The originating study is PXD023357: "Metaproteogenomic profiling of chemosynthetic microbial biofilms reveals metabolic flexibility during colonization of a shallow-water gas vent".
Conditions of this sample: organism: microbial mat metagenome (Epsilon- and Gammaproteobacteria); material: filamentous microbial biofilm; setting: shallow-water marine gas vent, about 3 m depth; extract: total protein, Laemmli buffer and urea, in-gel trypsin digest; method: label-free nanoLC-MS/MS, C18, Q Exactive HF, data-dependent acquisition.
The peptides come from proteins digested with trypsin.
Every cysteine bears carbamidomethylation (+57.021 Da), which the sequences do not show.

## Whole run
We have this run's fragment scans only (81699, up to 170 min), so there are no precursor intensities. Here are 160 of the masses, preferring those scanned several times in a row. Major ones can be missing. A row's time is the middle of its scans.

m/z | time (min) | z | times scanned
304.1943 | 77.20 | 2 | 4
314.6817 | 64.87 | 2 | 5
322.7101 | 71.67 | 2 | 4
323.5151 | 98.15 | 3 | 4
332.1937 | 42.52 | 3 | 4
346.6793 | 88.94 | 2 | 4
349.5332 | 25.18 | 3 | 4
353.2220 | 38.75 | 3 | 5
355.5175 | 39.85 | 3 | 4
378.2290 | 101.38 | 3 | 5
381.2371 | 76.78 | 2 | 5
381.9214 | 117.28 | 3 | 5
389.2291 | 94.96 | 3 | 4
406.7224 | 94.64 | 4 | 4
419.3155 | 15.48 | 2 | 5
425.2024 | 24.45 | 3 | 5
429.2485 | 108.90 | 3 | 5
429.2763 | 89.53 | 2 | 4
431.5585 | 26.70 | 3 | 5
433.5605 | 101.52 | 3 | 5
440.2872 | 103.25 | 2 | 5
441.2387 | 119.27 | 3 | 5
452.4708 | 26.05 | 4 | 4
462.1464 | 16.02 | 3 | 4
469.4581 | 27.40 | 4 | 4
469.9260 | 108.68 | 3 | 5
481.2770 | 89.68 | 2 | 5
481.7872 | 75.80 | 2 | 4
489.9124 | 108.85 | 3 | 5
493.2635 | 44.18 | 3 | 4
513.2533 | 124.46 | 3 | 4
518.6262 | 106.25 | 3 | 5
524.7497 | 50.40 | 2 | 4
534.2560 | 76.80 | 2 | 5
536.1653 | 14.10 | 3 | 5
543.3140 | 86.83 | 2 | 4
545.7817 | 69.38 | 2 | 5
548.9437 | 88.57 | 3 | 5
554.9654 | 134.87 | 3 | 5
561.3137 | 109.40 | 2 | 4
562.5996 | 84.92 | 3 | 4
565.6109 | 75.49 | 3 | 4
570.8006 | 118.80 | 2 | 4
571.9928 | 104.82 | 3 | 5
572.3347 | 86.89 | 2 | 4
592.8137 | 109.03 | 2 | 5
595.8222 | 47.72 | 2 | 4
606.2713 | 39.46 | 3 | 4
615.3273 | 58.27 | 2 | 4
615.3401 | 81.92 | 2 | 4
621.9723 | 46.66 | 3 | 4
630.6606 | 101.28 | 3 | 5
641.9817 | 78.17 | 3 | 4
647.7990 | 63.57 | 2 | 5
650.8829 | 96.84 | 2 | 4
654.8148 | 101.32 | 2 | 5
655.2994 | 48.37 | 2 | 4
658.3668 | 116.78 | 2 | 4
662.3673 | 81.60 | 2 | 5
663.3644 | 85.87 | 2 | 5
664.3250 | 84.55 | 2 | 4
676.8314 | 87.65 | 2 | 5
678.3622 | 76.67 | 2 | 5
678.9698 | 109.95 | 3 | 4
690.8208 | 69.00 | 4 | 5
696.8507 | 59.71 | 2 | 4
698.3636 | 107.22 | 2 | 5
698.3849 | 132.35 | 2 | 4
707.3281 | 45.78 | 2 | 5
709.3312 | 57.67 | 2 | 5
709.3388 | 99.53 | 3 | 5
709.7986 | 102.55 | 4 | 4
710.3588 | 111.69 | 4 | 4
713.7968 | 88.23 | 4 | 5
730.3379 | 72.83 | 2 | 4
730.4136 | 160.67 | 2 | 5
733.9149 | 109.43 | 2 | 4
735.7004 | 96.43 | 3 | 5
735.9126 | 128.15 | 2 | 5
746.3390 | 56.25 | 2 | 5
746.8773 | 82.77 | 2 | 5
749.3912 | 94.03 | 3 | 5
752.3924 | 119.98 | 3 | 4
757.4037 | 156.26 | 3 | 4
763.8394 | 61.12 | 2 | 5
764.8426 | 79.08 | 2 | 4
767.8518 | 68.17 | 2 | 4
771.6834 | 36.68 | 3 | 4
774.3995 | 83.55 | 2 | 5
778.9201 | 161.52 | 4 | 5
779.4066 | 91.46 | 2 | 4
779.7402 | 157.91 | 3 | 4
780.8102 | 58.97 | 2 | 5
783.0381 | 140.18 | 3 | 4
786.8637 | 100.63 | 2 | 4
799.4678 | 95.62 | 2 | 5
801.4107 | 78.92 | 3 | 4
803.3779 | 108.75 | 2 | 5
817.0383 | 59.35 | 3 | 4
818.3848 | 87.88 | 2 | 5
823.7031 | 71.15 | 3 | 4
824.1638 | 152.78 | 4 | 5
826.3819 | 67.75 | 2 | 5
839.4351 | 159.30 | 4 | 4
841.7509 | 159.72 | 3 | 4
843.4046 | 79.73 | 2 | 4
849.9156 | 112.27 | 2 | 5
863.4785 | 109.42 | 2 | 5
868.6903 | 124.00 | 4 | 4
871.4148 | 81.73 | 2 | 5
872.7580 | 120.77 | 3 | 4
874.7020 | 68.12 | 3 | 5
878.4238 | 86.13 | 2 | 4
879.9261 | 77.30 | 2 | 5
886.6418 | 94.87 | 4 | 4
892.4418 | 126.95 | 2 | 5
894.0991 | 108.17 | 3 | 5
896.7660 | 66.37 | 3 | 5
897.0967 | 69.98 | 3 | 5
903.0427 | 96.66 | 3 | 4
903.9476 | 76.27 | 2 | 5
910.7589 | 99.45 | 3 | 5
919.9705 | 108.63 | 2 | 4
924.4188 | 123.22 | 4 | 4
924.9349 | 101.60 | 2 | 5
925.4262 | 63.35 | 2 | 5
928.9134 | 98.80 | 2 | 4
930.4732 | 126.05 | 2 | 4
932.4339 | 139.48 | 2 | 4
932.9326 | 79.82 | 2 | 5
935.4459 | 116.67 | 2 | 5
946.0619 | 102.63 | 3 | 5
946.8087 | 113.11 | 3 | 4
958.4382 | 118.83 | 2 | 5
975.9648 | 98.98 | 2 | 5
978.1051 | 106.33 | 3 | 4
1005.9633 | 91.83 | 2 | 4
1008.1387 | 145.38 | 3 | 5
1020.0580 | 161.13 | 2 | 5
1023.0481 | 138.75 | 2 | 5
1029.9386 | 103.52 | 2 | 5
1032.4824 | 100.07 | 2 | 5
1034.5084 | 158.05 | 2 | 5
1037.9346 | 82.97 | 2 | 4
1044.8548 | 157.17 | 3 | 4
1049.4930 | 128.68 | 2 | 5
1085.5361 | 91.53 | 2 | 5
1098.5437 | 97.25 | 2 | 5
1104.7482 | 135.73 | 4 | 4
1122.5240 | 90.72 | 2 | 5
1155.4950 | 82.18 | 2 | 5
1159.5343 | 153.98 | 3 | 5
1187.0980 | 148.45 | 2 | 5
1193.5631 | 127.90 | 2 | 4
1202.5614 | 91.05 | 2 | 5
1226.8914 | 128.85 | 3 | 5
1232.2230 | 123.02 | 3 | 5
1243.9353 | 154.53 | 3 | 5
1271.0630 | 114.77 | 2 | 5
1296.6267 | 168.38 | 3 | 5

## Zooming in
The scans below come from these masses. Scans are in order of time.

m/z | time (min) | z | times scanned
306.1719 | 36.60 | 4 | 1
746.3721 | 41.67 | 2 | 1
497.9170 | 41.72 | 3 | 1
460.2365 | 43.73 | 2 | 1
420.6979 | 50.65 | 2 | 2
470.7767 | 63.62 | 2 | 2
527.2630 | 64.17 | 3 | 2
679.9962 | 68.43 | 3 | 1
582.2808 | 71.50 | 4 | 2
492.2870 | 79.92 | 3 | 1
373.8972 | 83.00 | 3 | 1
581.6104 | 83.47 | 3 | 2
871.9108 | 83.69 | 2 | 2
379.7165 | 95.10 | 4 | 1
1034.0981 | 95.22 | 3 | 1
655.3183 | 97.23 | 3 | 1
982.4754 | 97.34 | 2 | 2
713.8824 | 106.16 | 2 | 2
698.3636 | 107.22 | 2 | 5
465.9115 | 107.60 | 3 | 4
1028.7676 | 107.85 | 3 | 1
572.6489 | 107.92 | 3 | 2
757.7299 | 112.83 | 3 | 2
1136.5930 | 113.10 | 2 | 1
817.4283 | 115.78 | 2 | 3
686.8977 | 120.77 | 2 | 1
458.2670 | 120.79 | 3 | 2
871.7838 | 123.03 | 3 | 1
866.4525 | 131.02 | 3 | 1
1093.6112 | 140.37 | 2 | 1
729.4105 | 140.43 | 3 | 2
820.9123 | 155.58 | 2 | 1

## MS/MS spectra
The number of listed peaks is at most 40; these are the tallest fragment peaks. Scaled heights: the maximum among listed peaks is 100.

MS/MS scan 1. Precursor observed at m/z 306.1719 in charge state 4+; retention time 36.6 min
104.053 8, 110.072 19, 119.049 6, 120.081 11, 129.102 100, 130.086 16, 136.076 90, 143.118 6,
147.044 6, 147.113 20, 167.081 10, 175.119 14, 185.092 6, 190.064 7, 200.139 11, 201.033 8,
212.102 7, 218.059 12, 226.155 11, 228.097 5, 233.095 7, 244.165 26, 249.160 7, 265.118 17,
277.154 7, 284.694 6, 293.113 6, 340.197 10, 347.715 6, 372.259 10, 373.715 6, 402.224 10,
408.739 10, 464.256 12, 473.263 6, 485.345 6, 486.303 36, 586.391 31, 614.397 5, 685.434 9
Proposed sequence: LYEMAKPNKK (very high, 99%)
Peak assignments: {"Imm-M": 104.053, "y1-H2O": 129.102, "y1-NH3": 130.086, "Imm-Y": 136.076, "y1": 147.113, "a2": 249.160, "b2": 277.154, "internal KPN": 340.197, "y7++": 408.739, "y8-H2O++": 464.256, "y8++": 473.263, "y4": 486.303, "y5": 614.397, "y6": 685.434}

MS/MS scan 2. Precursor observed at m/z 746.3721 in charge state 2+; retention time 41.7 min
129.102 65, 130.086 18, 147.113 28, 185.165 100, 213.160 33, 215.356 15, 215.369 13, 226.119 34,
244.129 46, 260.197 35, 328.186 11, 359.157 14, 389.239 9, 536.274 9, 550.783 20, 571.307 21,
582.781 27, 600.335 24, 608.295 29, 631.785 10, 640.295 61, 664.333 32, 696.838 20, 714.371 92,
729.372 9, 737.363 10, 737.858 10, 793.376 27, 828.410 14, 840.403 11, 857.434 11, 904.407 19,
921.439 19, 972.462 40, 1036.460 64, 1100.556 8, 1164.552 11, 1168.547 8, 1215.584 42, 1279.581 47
Proposed sequence: VIDKDQEGAM[Oxidation]ELK (very high, 99%)
Peak assignments: {"y1-H2O": 129.102, "y1-NH3": 130.086, "y1": 147.113, "a2": 185.165, "b2": 213.160, "internal DK": 244.129, "y2": 260.197, "b3": 328.186, "internal DKD": 359.157, "y3": 389.239, "y4": 536.274, "y10-CH4SO++": 550.783, "b5": 571.307, "y10++": 582.781, "y6-CH4SO": 600.335, "y11-CH4SO++": 608.295, "y11-NH3++": 631.785, "y11++": 640.295, "y6": 664.333, "y12++": 696.838, "p-CH4SO++": 714.371, "p-H2O++": 737.363, "p-NH3++": 737.858, "y7": 793.376, "b7": 828.410, "y8-CH4SO": 857.434, "y8-NH3": 904.407, "y8": 921.439, "y9-CH4SO": 972.462, "y9": 1036.460, "y10-CH4SO": 1100.556, "y10": 1164.552, "b11-CH4SO": 1168.547, "y11-CH4SO": 1215.584, "y11": 1279.581}

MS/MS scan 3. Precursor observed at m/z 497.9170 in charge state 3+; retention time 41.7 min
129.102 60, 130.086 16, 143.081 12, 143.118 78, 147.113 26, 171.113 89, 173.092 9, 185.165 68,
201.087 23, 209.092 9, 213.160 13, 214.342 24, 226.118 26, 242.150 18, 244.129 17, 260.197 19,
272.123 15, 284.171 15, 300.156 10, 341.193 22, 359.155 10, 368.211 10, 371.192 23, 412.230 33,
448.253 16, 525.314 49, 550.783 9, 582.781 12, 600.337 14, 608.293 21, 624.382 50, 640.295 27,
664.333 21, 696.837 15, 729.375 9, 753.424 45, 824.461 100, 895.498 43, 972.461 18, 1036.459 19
Same neutral mass as scan 2, in a different charge state and at about the same time. Recurring here: that scan's b2, y1, y2, y6, y9, y10++, y11++ and y12++.
Proposed sequence: VIDKDQEGAM[Oxidation]ELK (very high, 99%)
Peak assignments: {"y1-H2O": 129.102, "y1-NH3": 130.086, "y1": 147.113, "a2": 185.165, "b2": 213.160, "y2": 260.197, "internal DKD": 359.155, "y10-CH4SO++": 550.783, "y10++": 582.781, "y6-CH4SO": 600.337, "y11-CH4SO++": 608.293, "y11++": 640.295, "y6": 664.333, "y12++": 696.837, "y7-CH4SO": 729.375, "y9-CH4SO": 972.461, "y9": 1036.459}
Probably co-isolated: VAAEVIAGHK [z=2] - b2 171.113, b3 242.150, y2 284.171, y3 341.193, b4 371.192, y4 412.230, y5 525.314, y6 624.382, y7 753.424, y8 824.461, y9 895.498

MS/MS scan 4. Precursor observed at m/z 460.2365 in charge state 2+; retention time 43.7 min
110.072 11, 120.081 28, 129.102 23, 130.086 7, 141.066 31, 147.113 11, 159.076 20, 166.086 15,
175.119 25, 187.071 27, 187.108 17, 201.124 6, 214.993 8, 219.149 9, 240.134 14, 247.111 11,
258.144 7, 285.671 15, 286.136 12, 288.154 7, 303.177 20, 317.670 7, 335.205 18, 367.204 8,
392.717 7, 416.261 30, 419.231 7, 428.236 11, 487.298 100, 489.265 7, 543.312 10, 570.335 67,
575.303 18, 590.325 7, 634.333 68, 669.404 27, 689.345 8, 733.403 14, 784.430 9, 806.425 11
Proposed sequence: ADVM[Oxidation]ALQR (very high, 99%)
Peak assignments: {"a2": 159.076, "y1": 175.119, "b2": 187.071, "internal VM[Oxidation]": 247.111, "a3": 258.144, "y5-CH4SO++": 285.671, "b3": 286.136, "y2": 303.177, "y5++": 317.670, "y6-CH4SO++": 335.205, "y6++": 367.204, "y3": 416.261, "p-CH4SO++": 428.236, "y4": 487.298, "y5-CH4SO": 570.335, "y5": 634.333, "y6-CH4SO": 669.404, "y6": 733.403, "y7-CH4SO": 784.430}

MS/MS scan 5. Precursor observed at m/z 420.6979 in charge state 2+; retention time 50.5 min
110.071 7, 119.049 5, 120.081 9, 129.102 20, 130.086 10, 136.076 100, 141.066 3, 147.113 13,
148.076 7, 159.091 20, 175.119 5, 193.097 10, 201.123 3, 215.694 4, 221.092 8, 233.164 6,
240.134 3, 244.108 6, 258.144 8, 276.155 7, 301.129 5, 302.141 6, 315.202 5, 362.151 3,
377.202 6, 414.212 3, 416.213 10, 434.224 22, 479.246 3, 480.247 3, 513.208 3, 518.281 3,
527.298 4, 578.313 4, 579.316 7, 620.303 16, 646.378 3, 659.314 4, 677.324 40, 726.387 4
Proposed sequence: YGWGTEK (high, 95%)
Peak assignments: {"y1-H2O": 129.102, "y1-NH3": 130.086, "Imm-Y": 136.076, "y1": 147.113, "Imm-W": 159.091, "a2": 193.097, "b2": 221.092, "internal GW": 244.108, "y2-H2O": 258.144, "y2": 276.155, "internal GWG": 301.129, "y5-NH3++": 302.141, "y3": 377.202, "y4-H2O": 416.213, "y4": 434.224, "y5": 620.303, "y6-H2O": 659.314, "y6": 677.324}

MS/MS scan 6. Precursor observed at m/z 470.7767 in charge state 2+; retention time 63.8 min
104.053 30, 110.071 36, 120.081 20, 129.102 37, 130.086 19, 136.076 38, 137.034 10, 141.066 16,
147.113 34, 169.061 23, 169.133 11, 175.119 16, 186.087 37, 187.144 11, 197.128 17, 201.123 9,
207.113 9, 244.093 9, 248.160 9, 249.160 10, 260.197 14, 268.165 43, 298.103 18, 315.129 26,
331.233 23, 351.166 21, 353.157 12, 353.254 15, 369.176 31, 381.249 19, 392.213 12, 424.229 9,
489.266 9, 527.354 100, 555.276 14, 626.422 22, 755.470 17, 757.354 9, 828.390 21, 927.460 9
Proposed sequence: ANEVPVAIK (very high, 99%)
Peak assignments: {"y1-H2O": 129.102, "y1-NH3": 130.086, "y1": 147.113, "b2-NH3": 169.061, "b2": 186.087, "y2": 260.197, "internal PVA": 268.165, "b3-NH3": 298.103, "b3": 315.129, "y3": 331.233, "internal PVAI": 381.249, "y5": 527.354, "y6": 626.422, "y7": 755.470}

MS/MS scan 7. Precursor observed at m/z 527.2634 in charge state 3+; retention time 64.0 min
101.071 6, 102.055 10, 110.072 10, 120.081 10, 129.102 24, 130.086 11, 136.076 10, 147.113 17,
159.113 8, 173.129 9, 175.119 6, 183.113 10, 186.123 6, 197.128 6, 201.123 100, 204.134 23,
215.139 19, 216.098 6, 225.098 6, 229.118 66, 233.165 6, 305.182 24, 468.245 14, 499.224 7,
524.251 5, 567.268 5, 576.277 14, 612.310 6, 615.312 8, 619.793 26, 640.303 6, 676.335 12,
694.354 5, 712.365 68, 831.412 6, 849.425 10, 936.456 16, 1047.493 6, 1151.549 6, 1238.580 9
Proposed sequence: VEISSQSHPFYTGK (very high, 99%)
Peak assignments: {"Imm-Q": 101.071, "Imm-E": 102.055, "Imm-H": 110.072, "Imm-F": 120.081, "y1-H2O": 129.102, "y1-NH3": 130.086, "Imm-Y": 136.076, "y1": 147.113, "y2-H2O": 186.123, "a2": 201.123, "y2": 204.134, "internal SQ": 216.098, "internal SH": 225.098, "b2": 229.118, "y3": 305.182, "y4": 468.245, "y9-NH3++": 524.251, "y10-H2O++": 567.268, "y10++": 576.277, "y5": 615.312, "y11++": 619.793, "y12++": 676.335, "y6-H2O": 694.354, "y6": 712.365, "y7-H2O": 831.412, "y7": 849.425, "y8": 936.456, "y9-NH3": 1047.493, "y10": 1151.549, "y11": 1238.580}

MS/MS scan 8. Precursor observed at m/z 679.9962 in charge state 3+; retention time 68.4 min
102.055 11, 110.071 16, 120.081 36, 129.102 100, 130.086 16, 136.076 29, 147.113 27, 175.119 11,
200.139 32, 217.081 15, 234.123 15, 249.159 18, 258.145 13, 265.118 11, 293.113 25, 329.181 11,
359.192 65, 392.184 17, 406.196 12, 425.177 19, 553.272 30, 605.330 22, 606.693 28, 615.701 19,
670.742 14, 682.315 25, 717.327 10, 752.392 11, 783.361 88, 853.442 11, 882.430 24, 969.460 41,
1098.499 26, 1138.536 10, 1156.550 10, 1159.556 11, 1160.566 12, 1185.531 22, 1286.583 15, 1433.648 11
Proposed sequence: AKEYIFTSESVTEGHPDK (very high, 99%)
Peak assignments: {"Imm-E": 102.055, "Imm-H": 110.071, "Imm-F": 120.081, "y1-H2O": 129.102, "y1-NH3": 130.086, "Imm-Y": 136.076, "y1": 147.113, "b2": 200.139, "internal SE": 217.081, "internal KE": 258.145, "internal EY-CO": 265.118, "internal EY": 293.113, "b3": 329.181, "y3": 359.192, "y7++": 392.184, "internal EYI": 406.196, "internal TEGH": 425.177, "y5": 553.272, "b5": 605.330, "y6": 682.315, "y13++": 717.327, "b6": 752.392, "y7": 783.361, "b7": 853.442, "y8": 882.430, "y9": 969.460, "y10": 1098.499, "b10-H2O": 1138.536, "b10": 1156.550, "y11": 1185.531, "y12": 1286.583, "y13": 1433.648}

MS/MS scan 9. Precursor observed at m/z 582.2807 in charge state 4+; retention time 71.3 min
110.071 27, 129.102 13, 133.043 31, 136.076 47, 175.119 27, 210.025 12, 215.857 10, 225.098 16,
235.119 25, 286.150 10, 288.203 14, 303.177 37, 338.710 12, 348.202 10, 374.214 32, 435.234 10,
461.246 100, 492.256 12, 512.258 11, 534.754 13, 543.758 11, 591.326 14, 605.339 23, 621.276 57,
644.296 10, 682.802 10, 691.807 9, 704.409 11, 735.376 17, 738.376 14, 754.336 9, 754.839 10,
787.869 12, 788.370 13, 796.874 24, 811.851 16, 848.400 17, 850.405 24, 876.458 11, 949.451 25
Proposed sequence: no reliable match

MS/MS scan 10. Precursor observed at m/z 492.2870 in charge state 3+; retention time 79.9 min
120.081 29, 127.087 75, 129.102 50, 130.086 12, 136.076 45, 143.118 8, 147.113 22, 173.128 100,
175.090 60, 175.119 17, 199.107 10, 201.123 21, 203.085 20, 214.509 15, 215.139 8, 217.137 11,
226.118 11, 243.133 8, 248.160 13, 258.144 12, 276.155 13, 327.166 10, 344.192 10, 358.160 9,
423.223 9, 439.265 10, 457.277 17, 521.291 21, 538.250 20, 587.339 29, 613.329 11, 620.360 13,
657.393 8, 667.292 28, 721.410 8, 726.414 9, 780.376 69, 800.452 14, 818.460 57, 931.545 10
Proposed sequence: SLTNKLPTVSSVTK (very high, 99%)
Peak assignments: {"y1-H2O": 129.102, "y1-NH3": 130.086, "y1": 147.113, "a2": 173.128, "b2": 201.123, "y2": 248.160, "internal TNK": 344.192, "internal LTNK": 457.277, "y5": 521.291, "y11++": 587.339, "y6": 620.360, "b6": 657.393, "y7": 721.410, "y8-H2O": 800.452, "y8": 818.460, "y9": 931.545}

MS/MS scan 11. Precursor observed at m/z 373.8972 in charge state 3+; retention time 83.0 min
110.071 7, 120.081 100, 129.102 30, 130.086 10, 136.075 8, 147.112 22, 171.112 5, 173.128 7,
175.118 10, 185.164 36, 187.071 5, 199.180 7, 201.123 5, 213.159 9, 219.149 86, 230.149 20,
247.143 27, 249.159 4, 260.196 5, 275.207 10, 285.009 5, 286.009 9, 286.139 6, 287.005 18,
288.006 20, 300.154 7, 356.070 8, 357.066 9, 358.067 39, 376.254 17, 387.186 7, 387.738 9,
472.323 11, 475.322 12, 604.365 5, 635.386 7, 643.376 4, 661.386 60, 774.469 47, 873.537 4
Proposed sequence: VFVLGEVSK[Methyl]K (moderate, 70%) or something else (very low, 30%)
Peak assignments: {"Imm-F": 120.081, "y1-H2O": 129.102, "y1-NH3": 130.086, "y1": 147.112, "internal LG": 171.112, "internal VL-CO": 185.164, "internal GE": 187.071, "internal VL": 213.159, "a2": 219.149, "internal SK[Methyl]": 230.149, "b2": 247.143, "internal GEV": 286.139, "internal LGE": 300.154, "y3": 376.254, "y7++": 387.738, "y4": 475.322, "y5": 604.365, "y6-H2O": 643.376, "y6": 661.386, "y7": 774.469, "y8": 873.537}

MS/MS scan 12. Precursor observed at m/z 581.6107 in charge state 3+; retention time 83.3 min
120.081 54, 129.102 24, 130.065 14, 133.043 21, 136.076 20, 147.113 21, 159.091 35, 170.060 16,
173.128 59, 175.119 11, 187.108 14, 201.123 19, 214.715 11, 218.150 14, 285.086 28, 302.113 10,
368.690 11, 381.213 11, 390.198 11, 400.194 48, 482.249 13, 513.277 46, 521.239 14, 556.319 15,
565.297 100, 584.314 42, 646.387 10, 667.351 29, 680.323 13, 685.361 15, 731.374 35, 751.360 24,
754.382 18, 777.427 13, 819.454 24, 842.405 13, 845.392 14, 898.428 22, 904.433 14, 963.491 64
Proposed sequence: RAGDIATCFADPSYAK (very high, 99%)
Peak assignments: {"Imm-F": 120.081, "y1-H2O": 129.102, "Imm-C(cam)": 133.043, "Imm-Y": 136.076, "y1": 147.113, "y2-NH3": 201.123, "y2": 218.150, "y3": 381.213, "b4": 400.194, "b5": 513.277, "a6": 556.319, "y5": 565.297, "b6": 584.314, "b7-H2O": 667.351, "y6": 680.323, "b7": 685.361, "y7": 751.360, "b8": 845.392, "y8": 898.428}

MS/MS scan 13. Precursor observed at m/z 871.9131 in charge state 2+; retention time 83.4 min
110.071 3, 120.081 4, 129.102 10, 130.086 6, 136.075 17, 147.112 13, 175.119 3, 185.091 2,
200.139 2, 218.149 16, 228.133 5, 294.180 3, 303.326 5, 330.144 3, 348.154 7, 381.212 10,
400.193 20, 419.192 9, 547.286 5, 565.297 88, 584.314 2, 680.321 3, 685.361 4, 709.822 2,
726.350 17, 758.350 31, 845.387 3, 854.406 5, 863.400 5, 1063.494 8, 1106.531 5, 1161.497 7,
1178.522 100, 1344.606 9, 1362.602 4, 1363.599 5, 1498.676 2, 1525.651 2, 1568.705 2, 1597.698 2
The same neutral mass as scan 12, at another charge and at about the same time. Recurring here: scan 12's b6, b7, b8, y1, y2, y3, y5 and y6.
Proposed sequence: RAGDIATCFADPSYAK (very high, 99%)
Peak assignments: {"Imm-F": 120.081, "y1-H2O": 129.102, "y1-NH3": 130.086, "Imm-Y": 136.075, "y1": 147.112, "internal PS": 185.091, "y2-H2O": 200.139, "y2": 218.149, "internal PSY-H2O": 330.144, "internal PSY": 348.154, "y3": 381.212, "b4": 400.193, "internal PSYA": 419.192, "y5-H2O": 547.286, "y5": 565.297, "b6": 584.314, "y6": 680.321, "b7": 685.361, "b8": 845.387, "p-NH3++": 863.400, "b10": 1063.494, "b11-NH3": 1161.497, "b11": 1178.522, "b13-H2O": 1344.606, "b13": 1362.602, "b13 13C": 1363.599, "y15-H2O": 1568.705}

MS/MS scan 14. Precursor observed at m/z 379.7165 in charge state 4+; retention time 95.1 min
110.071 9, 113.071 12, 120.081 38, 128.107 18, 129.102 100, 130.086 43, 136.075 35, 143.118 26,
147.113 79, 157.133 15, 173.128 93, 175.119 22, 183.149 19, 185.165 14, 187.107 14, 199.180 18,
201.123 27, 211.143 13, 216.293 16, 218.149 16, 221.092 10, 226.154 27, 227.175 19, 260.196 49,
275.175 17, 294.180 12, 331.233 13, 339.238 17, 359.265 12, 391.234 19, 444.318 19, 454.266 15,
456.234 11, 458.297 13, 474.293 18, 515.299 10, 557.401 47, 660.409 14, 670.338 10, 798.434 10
Proposed sequence: KPIDTDKMIDVLK (very high, 99%)
Peak assignments: {"y1-H2O": 129.102, "y1-NH3": 130.086, "y1": 147.113, "b2": 226.154, "y2": 260.196, "b3": 339.238, "y3": 359.265, "b4": 454.266, "b8-H2O++": 456.234, "y4": 474.293, "b6": 670.338, "b7": 798.434}

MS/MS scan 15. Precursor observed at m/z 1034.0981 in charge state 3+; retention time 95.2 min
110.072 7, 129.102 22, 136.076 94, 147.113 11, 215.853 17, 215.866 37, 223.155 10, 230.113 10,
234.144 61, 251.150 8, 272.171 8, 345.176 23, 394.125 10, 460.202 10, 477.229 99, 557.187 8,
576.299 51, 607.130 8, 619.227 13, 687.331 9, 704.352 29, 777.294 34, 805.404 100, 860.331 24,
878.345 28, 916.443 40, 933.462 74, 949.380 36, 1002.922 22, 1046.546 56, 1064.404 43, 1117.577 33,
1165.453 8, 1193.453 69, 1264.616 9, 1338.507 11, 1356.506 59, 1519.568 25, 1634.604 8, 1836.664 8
Proposed sequence: not identified

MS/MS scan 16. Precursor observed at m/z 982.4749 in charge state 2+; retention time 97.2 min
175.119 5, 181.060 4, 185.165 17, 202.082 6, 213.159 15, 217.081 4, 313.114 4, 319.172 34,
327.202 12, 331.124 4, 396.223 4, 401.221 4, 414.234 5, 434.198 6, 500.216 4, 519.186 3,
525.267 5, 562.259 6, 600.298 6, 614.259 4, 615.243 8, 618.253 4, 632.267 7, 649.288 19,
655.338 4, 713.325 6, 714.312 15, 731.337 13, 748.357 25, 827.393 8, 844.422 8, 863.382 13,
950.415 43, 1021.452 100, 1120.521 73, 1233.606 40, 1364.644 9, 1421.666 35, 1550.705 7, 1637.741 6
Proposed sequence: VIAS[Formyl]QGM[Oxidation]LVASDVSQDGSR (high, 85%) or something else (very low, 15%)
Peak assignments: {"y1": 175.119, "a2": 185.165, "b2": 213.159, "internal SQD-H2O": 313.114, "y3": 319.172, "internal SQD": 331.124, "y4": 434.198, "y5": 562.259, "y6-NH3": 632.267, "y6": 649.288, "b7-H2O": 713.325, "b7-NH3": 714.312, "b7": 731.337, "y7": 748.357, "b8-NH3": 827.393, "b8": 844.422, "y8": 863.382, "y9": 950.415, "y10": 1021.452, "y11": 1120.521, "y12": 1233.606}

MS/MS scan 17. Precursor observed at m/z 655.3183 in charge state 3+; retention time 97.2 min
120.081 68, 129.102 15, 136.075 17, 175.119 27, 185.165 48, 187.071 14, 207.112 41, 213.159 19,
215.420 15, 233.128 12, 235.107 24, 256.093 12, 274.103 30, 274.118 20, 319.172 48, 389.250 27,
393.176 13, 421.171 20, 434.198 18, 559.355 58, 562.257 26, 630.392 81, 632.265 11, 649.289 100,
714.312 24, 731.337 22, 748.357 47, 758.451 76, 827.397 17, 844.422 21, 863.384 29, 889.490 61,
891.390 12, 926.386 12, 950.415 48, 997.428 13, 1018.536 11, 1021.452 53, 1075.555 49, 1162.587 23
Same neutral mass as scan 16, at another charge and at about the same time. The peaks in common include scan 16's y3, y4, y5, y6, y7, y8, y9 and y10.
Proposed sequence: VIAS[Formyl]QGM[Oxidation]LVASDVSQDGSR (high, 85%) or something else (very low, 15%)
Peak assignments: {"y1": 175.119, "a2": 185.165, "internal AS[Formyl]": 187.071, "b2": 213.159, "internal ASD-H2O": 256.093, "internal ASD": 274.103, "y3": 319.172, "y4": 434.198, "y5": 562.257, "y6-NH3": 632.265, "y6": 649.289, "b7-NH3": 714.312, "b7": 731.337, "y7": 748.357, "b8-NH3": 827.397, "b8": 844.422, "y8": 863.384, "y9": 950.415, "y10": 1021.452}

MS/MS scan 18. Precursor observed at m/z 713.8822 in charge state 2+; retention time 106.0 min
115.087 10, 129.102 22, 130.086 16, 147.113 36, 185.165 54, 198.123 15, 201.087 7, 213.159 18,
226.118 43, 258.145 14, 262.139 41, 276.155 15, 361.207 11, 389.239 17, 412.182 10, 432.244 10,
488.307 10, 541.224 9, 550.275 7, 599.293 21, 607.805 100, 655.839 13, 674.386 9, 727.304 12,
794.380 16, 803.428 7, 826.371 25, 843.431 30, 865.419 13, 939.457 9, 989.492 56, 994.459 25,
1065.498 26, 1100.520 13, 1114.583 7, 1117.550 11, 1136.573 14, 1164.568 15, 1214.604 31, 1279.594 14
Proposed sequence: IVPQGEEWVIEK (very high, 99%)
Peak assignments: {"y1-H2O": 129.102, "y1-NH3": 130.086, "y1": 147.113, "a2": 185.165, "internal PQ-CO": 198.123, "b2": 213.159, "internal PQ": 226.118, "y2-H2O": 258.145, "y2": 276.155, "y3": 389.239, "internal PQGE": 412.182, "y4": 488.307, "internal PQGEE": 541.224, "y9-H2O++": 550.275, "y10-NH3++": 599.293, "y10++": 607.805, "y5": 674.386, "internal PQGEEW": 727.304, "y6": 803.428, "b8": 939.457, "y8": 989.492, "y9-NH3": 1100.520, "y9": 1117.550, "y10": 1214.604}

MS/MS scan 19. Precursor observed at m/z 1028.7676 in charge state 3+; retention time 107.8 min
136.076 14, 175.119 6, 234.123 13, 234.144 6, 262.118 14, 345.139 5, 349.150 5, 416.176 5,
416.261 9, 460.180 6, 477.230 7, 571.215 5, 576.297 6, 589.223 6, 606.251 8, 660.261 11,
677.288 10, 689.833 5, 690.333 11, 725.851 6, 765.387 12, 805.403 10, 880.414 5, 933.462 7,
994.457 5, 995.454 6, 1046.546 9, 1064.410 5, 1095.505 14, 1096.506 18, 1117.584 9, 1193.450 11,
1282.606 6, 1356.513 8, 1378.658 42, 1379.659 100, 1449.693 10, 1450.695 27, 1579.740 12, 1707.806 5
Proposed sequence: unassigned

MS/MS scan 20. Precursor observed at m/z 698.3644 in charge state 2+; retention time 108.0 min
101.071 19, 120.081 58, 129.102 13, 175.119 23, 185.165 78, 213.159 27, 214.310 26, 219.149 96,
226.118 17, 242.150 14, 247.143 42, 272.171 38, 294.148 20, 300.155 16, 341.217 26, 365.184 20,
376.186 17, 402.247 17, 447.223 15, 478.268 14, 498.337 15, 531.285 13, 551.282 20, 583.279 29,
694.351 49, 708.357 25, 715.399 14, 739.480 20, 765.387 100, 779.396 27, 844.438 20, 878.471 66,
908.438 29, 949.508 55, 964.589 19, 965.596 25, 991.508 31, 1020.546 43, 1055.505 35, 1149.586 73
Proposed sequence: FVEAAIAYEVQR (very high, 99%)
Peak assignments: {"Imm-Q": 101.071, "Imm-F": 120.081, "y1": 175.119, "a2": 219.149, "b2": 247.143, "internal VEA": 300.155, "b3": 376.186, "y3": 402.247, "b4": 447.223, "y4": 531.285, "y5": 694.351, "y6": 765.387, "y7": 878.471, "y8": 949.508, "y9": 1020.546, "y10": 1149.586}

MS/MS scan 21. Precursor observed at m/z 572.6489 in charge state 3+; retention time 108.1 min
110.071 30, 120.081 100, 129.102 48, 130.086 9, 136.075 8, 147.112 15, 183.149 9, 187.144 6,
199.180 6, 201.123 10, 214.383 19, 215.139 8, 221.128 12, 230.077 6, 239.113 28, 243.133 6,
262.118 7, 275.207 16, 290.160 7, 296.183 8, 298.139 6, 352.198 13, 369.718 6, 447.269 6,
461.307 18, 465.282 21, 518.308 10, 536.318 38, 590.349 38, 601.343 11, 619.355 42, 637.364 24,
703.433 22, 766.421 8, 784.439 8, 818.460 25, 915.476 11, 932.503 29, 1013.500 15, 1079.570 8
Proposed sequence: unknown

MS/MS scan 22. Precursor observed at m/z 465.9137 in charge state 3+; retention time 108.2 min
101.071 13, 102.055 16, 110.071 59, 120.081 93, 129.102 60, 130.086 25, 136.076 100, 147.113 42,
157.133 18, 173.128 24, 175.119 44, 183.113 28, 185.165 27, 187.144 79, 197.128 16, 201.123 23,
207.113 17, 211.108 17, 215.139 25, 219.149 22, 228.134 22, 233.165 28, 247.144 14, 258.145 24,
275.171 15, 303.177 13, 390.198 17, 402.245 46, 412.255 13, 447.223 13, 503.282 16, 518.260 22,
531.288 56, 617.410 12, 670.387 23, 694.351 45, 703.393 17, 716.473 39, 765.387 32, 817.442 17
Same neutral mass as scan 20, in a different charge state and at about the same time. Recurring here: that scan's b2, b4, y1, y3, y4, y5 and y6.
Proposed sequence: FVEAAIAYEVQR (very high, 99%)
Peak assignments: {"Imm-Q": 101.071, "Imm-E": 102.055, "Imm-F": 120.081, "Imm-Y": 136.076, "y1": 175.119, "a2": 219.149, "internal VQ": 228.134, "b2": 247.144, "y2": 303.177, "y3": 402.245, "b4": 447.223, "b5": 518.260, "y4": 531.288, "y5": 694.351, "y6": 765.387}

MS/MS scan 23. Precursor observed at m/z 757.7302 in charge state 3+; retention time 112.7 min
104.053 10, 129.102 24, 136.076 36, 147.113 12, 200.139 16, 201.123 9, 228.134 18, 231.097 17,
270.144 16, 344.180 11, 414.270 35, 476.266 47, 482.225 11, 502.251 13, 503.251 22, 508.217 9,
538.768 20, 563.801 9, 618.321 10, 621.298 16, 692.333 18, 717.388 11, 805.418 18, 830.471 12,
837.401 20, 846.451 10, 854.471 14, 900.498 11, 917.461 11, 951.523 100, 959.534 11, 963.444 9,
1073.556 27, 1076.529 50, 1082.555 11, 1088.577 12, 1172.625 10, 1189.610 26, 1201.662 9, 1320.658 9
Proposed sequence: INAVAHACPAALMPGSEHLALK (high, 90%)
Peak assignments: {"Imm-M": 104.053, "y1-H2O": 129.102, "y1": 147.113, "a2": 200.139, "b2": 228.134, "y9++": 476.266, "b10++": 503.251, "internal PGSEH": 508.217, "b11++": 538.768, "internal PGSEHL": 621.298, "b8": 837.401, "y8": 854.471, "y9": 951.523, "b11": 1076.529, "y10": 1082.555, "b12": 1189.610, "b13": 1320.658}

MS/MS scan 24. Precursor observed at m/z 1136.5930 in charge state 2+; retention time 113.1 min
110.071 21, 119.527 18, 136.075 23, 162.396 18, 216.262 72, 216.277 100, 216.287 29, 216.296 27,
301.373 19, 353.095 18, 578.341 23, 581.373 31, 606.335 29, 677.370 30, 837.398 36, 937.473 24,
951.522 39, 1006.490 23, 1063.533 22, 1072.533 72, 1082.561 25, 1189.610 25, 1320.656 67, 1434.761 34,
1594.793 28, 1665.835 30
Proposed sequence: INAVAHACPAALMPGSEHLALK at M+1 (high, 90%)
Peak assignments: {"Imm-H": 110.071, "a6": 578.341, "y5": 581.373, "b6": 606.335, "b7": 677.370, "b8": 837.398, "y18++": 937.473, "y9": 951.522, "b20++": 1006.490, "y10": 1082.561, "b12": 1189.610, "b13": 1320.656, "y14": 1434.761, "y15": 1594.793, "y16": 1665.835}

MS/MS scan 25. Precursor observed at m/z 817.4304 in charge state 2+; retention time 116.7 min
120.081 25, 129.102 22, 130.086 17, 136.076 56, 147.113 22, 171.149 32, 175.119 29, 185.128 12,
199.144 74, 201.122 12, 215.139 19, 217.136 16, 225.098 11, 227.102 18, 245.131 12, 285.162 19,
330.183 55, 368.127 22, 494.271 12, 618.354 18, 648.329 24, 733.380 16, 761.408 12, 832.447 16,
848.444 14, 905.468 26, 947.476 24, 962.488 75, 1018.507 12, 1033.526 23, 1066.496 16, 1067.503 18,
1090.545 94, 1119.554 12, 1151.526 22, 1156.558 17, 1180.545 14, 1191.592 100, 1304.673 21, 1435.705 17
Proposed sequence: VVMITGAGGSIGSELSR (very high, 99%)
Peak assignments: {"a2": 171.149, "y1": 175.119, "b2": 199.144, "internal SI": 201.122, "internal IT": 215.139, "internal MI-CO": 217.136, "internal MI": 245.131, "b3": 330.183, "y6": 648.329, "y7": 761.408, "y8": 848.444, "y9": 905.468, "y10": 962.488, "y11": 1033.526, "y12": 1090.545, "y13": 1191.592, "y14": 1304.673, "y15": 1435.705}

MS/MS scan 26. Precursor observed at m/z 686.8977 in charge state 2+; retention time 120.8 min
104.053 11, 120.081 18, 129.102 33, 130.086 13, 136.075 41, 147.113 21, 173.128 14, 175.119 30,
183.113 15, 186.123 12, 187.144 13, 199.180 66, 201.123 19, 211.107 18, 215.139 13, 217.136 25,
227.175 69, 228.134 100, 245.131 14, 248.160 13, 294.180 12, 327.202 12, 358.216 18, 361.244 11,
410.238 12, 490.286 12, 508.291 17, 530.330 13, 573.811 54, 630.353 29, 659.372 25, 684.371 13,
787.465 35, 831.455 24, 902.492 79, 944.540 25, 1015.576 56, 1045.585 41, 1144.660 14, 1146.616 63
Proposed sequence: LLMIDKEELLR (very high, 99%)
Peak assignments: {"Imm-M": 104.053, "y1": 175.119, "a2": 199.180, "internal LM-CO": 217.136, "b2": 227.175, "internal LM": 245.131, "b3": 358.216, "y8++": 508.291, "y4": 530.330, "y9++": 573.811, "y10++": 630.353, "y5": 659.372, "y6": 787.465, "y7": 902.492, "y8": 1015.576, "y9": 1146.616}

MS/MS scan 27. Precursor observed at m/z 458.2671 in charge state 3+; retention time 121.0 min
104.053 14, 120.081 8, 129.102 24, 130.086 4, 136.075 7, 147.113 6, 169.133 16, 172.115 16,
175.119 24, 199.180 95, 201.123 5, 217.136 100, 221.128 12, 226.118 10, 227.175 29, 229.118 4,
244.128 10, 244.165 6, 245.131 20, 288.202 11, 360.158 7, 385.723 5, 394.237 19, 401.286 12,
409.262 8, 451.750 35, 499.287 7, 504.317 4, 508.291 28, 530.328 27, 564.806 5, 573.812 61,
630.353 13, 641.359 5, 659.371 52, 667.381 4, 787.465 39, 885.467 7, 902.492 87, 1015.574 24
Same neutral mass as scan 26, at another charge and at about the same time. Shared peaks include scan 26's y4, y5, y6, y7, y8, y8++, y9++ and y10++.
Proposed sequence: LLMIDKEELLR (very high, 99%)
Peak assignments: {"Imm-M": 104.053, "y1": 175.119, "a2": 199.180, "internal ID-CO": 201.123, "internal LM-CO": 217.136, "b2": 227.175, "internal ID": 229.118, "internal DK": 244.128, "internal LM": 245.131, "y2": 288.202, "internal MID": 360.158, "y6-NH3++": 385.723, "y6++": 394.237, "y3": 401.286, "y7++": 451.750, "y8-H2O++": 499.287, "y8++": 508.291, "y4": 530.328, "y9-H2O++": 564.806, "y9++": 573.812, "y10++": 630.353, "y5-H2O": 641.359, "y5": 659.371, "y6": 787.465, "y7-NH3": 885.467, "y7": 902.492, "y8": 1015.574}

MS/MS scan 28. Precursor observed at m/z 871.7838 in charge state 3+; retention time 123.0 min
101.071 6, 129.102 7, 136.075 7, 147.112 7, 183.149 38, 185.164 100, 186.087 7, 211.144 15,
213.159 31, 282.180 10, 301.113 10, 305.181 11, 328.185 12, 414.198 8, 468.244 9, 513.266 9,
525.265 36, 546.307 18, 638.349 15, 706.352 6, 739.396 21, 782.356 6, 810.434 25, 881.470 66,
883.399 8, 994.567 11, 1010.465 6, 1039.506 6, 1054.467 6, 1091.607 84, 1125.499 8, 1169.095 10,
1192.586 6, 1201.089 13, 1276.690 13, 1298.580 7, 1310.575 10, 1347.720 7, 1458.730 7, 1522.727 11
Proposed sequence: VIDGQLDGAHM[Oxidation]LAGQPIAATIGYGTK (low, 50%) or VIDGQLDGAHM[Oxidation]LAGQPLAATIGYGTK (low, 50%)
Peak assignments (top candidate): {"Imm-Q": 101.071, "y1-H2O": 129.102, "Imm-Y": 136.075, "y1": 147.112, "internal PI-CO": 183.149, "a2": 185.164, "internal GQ": 186.087, "internal PI": 211.144, "b2": 213.159, "internal PIA": 282.180, "internal DGQ": 301.113, "y3": 305.181, "b3": 328.185, "internal IDGQ": 414.198, "y4": 468.244, "b5": 513.266, "y5": 525.265, "y11++": 546.307, "y6": 638.349, "y7": 739.396, "y8": 810.434, "y9": 881.470, "y11": 1091.607, "y24-CH4SO++": 1169.095, "y24-NH3++": 1192.586, "y24++": 1201.089, "y13": 1276.690, "y14": 1347.720, "b15-CH4SO": 1458.730, "b15": 1522.727}

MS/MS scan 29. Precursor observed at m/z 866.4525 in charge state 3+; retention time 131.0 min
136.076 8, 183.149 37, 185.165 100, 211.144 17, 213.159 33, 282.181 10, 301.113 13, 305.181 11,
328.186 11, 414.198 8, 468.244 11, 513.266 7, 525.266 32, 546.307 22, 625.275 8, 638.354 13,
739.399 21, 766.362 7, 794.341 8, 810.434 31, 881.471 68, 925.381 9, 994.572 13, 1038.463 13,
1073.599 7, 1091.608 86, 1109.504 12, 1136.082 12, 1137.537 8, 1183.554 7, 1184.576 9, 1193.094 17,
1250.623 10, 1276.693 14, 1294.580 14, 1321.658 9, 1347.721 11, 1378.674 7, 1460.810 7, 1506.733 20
Proposed sequence: VIDGQLDGAHMLAGQPIAATIGYGTK (low, 50%) or VIDGQLDGAHMLAGQPLAATIGYGTK (low, 50%)
Peak assignments (top candidate): {"Imm-Y": 136.076, "internal PI-CO": 183.149, "a2": 185.165, "internal PI": 211.144, "b2": 213.159, "internal PIA": 282.181, "internal DGQ": 301.113, "y3": 305.181, "b3": 328.186, "internal IDGQ": 414.198, "y4": 468.244, "b5": 513.266, "y5": 525.266, "y11++": 546.307, "y6": 638.354, "y7": 739.399, "y8": 810.434, "y9": 881.471, "y11-H2O": 1073.599, "y11": 1091.608, "b11": 1137.537, "y24-NH3++": 1184.576, "y24++": 1193.094, "b12": 1250.623, "y13": 1276.693, "b13": 1321.658, "y14": 1347.721, "b14": 1378.674, "y15": 1460.810, "b15": 1506.733}

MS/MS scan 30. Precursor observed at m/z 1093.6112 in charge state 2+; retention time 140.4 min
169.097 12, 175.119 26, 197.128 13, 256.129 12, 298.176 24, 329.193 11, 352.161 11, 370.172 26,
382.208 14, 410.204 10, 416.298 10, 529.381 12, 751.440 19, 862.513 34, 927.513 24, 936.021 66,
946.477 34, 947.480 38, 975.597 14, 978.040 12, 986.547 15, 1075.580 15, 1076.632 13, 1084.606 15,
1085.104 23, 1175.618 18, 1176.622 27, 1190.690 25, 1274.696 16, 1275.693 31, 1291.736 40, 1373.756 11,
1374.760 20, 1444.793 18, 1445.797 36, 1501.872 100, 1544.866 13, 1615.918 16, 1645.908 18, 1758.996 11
Proposed sequence: ITTPASNPITNTIGFEILKR (very high, 99%)
Peak assignments: {"internal PA": 169.097, "y1": 175.119, "b2-H2O": 197.128, "internal PAS": 256.129, "b3-H2O": 298.176, "internal PASN": 370.172, "y3": 416.298, "y4": 529.381, "y13++": 751.440, "y7": 862.513, "y17-NH3++": 927.513, "y17++": 936.021, "y8": 975.597, "y18-NH3++": 978.040, "y18++": 986.547, "p-H2O++": 1084.606, "p-NH3++": 1085.104, "y10": 1190.690, "y11": 1291.736, "y13": 1501.872, "y14": 1615.918}

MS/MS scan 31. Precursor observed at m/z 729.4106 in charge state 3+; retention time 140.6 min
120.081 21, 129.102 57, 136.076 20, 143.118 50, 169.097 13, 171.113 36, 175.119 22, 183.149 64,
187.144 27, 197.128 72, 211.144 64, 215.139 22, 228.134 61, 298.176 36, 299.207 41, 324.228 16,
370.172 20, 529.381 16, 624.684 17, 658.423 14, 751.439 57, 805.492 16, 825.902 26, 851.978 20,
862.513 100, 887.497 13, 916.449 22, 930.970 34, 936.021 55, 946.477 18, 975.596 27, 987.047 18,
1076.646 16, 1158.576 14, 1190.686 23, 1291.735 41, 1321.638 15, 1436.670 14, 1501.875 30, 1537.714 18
The same neutral mass as scan 30, in a different charge state and at about the same time. Recurring here: scan 30's y4, y7, y8, y10, y11, y13, y13++ and y17++.
Proposed sequence: ITTPASNPITNTIGFEILKR (very high, 99%)
Peak assignments: {"Imm-F": 120.081, "internal IG-CO": 143.118, "internal PA": 169.097, "internal IG": 171.113, "y1": 175.119, "internal PI-CO": 183.149, "a2": 187.144, "b2-H2O": 197.128, "internal PI": 211.144, "b2": 215.139, "b3-H2O": 298.176, "internal PASN": 370.172, "y4": 529.381, "y5": 658.423, "y13++": 751.439, "y6": 805.492, "y15++": 851.978, "y7": 862.513, "y16++": 887.497, "y17++": 936.021, "y8": 975.596, "y9": 1076.646, "y10": 1190.686, "y11": 1291.735, "y13": 1501.875}

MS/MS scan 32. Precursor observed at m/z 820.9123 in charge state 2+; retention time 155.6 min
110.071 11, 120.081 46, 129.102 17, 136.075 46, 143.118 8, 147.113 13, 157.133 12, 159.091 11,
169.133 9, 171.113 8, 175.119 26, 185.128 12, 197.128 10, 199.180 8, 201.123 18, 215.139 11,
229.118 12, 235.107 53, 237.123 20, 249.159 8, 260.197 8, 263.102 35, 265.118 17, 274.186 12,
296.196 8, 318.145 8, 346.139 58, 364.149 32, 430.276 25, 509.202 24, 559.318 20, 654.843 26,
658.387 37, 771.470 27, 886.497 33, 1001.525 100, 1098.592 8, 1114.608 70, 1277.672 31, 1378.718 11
Proposed sequence: DFTYIDDIVEGVVR (very high, 99%)
Peak assignments: {"Imm-F": 120.081, "Imm-Y": 136.075, "y1": 175.119, "internal ID-CO": 201.123, "internal ID": 229.118, "a2": 235.107, "internal TY-CO": 237.123, "b2": 263.102, "internal TY": 265.118, "y2": 274.186, "b3-H2O": 346.139, "b3": 364.149, "y4": 430.276, "b4-H2O": 509.202, "y5": 559.318, "y6": 658.387, "y7": 771.470, "y8": 886.497, "y9": 1001.525, "y10": 1114.608, "y11": 1277.672, "y12": 1378.718}

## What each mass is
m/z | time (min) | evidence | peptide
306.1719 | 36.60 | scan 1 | LYEMAKPNKK
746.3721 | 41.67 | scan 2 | VIDKDQEGAM[Oxidation]ELK
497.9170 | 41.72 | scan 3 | VIDKDQEGAM[Oxidation]ELK
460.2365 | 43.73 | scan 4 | ADVM[Oxidation]ALQR
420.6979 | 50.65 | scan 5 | YGWGTEK
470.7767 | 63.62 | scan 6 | ANEVPVAIK
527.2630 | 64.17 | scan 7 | VEISSQSHPFYTGK
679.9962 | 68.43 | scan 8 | AKEYIFTSESVTEGHPDK
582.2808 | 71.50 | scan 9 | not assigned
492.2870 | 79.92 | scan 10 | SLTNKLPTVSSVTK
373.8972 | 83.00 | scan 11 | VFVLGEVSK[Methyl]K (uncertain)
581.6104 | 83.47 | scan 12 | RAGDIATCFADPSYAK
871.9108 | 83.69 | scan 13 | RAGDIATCFADPSYAK
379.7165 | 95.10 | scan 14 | KPIDTDKMIDVLK
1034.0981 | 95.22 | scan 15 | not assigned
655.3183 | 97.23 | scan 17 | VIAS[Formyl]QGM[Oxidation]LVASDVSQDGSR
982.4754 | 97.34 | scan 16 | VIAS[Formyl]QGM[Oxidation]LVASDVSQDGSR
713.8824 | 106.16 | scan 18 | IVPQGEEWVIEK
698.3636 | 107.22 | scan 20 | FVEAAIAYEVQR
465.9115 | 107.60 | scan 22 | FVEAAIAYEVQR
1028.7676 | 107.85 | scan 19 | not assigned
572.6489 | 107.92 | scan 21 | not assigned
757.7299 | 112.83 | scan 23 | INAVAHACPAALMPGSEHLALK
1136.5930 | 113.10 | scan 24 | INAVAHACPAALMPGSEHLALK at M+1
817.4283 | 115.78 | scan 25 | VVMITGAGGSIGSELSR
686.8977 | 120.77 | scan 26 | LLMIDKEELLR
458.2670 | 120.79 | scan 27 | LLMIDKEELLR
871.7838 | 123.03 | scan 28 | VIDGQLDGAHM[Oxidation]LAGQPIAATIGYGTK (I or L uncertain)
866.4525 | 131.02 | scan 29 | VIDGQLDGAHMLAGQPIAATIGYGTK (I or L uncertain)
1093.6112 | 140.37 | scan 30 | ITTPASNPITNTIGFEILKR
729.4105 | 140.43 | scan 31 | ITTPASNPITNTIGFEILKR
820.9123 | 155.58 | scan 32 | DFTYIDDIVEGVVR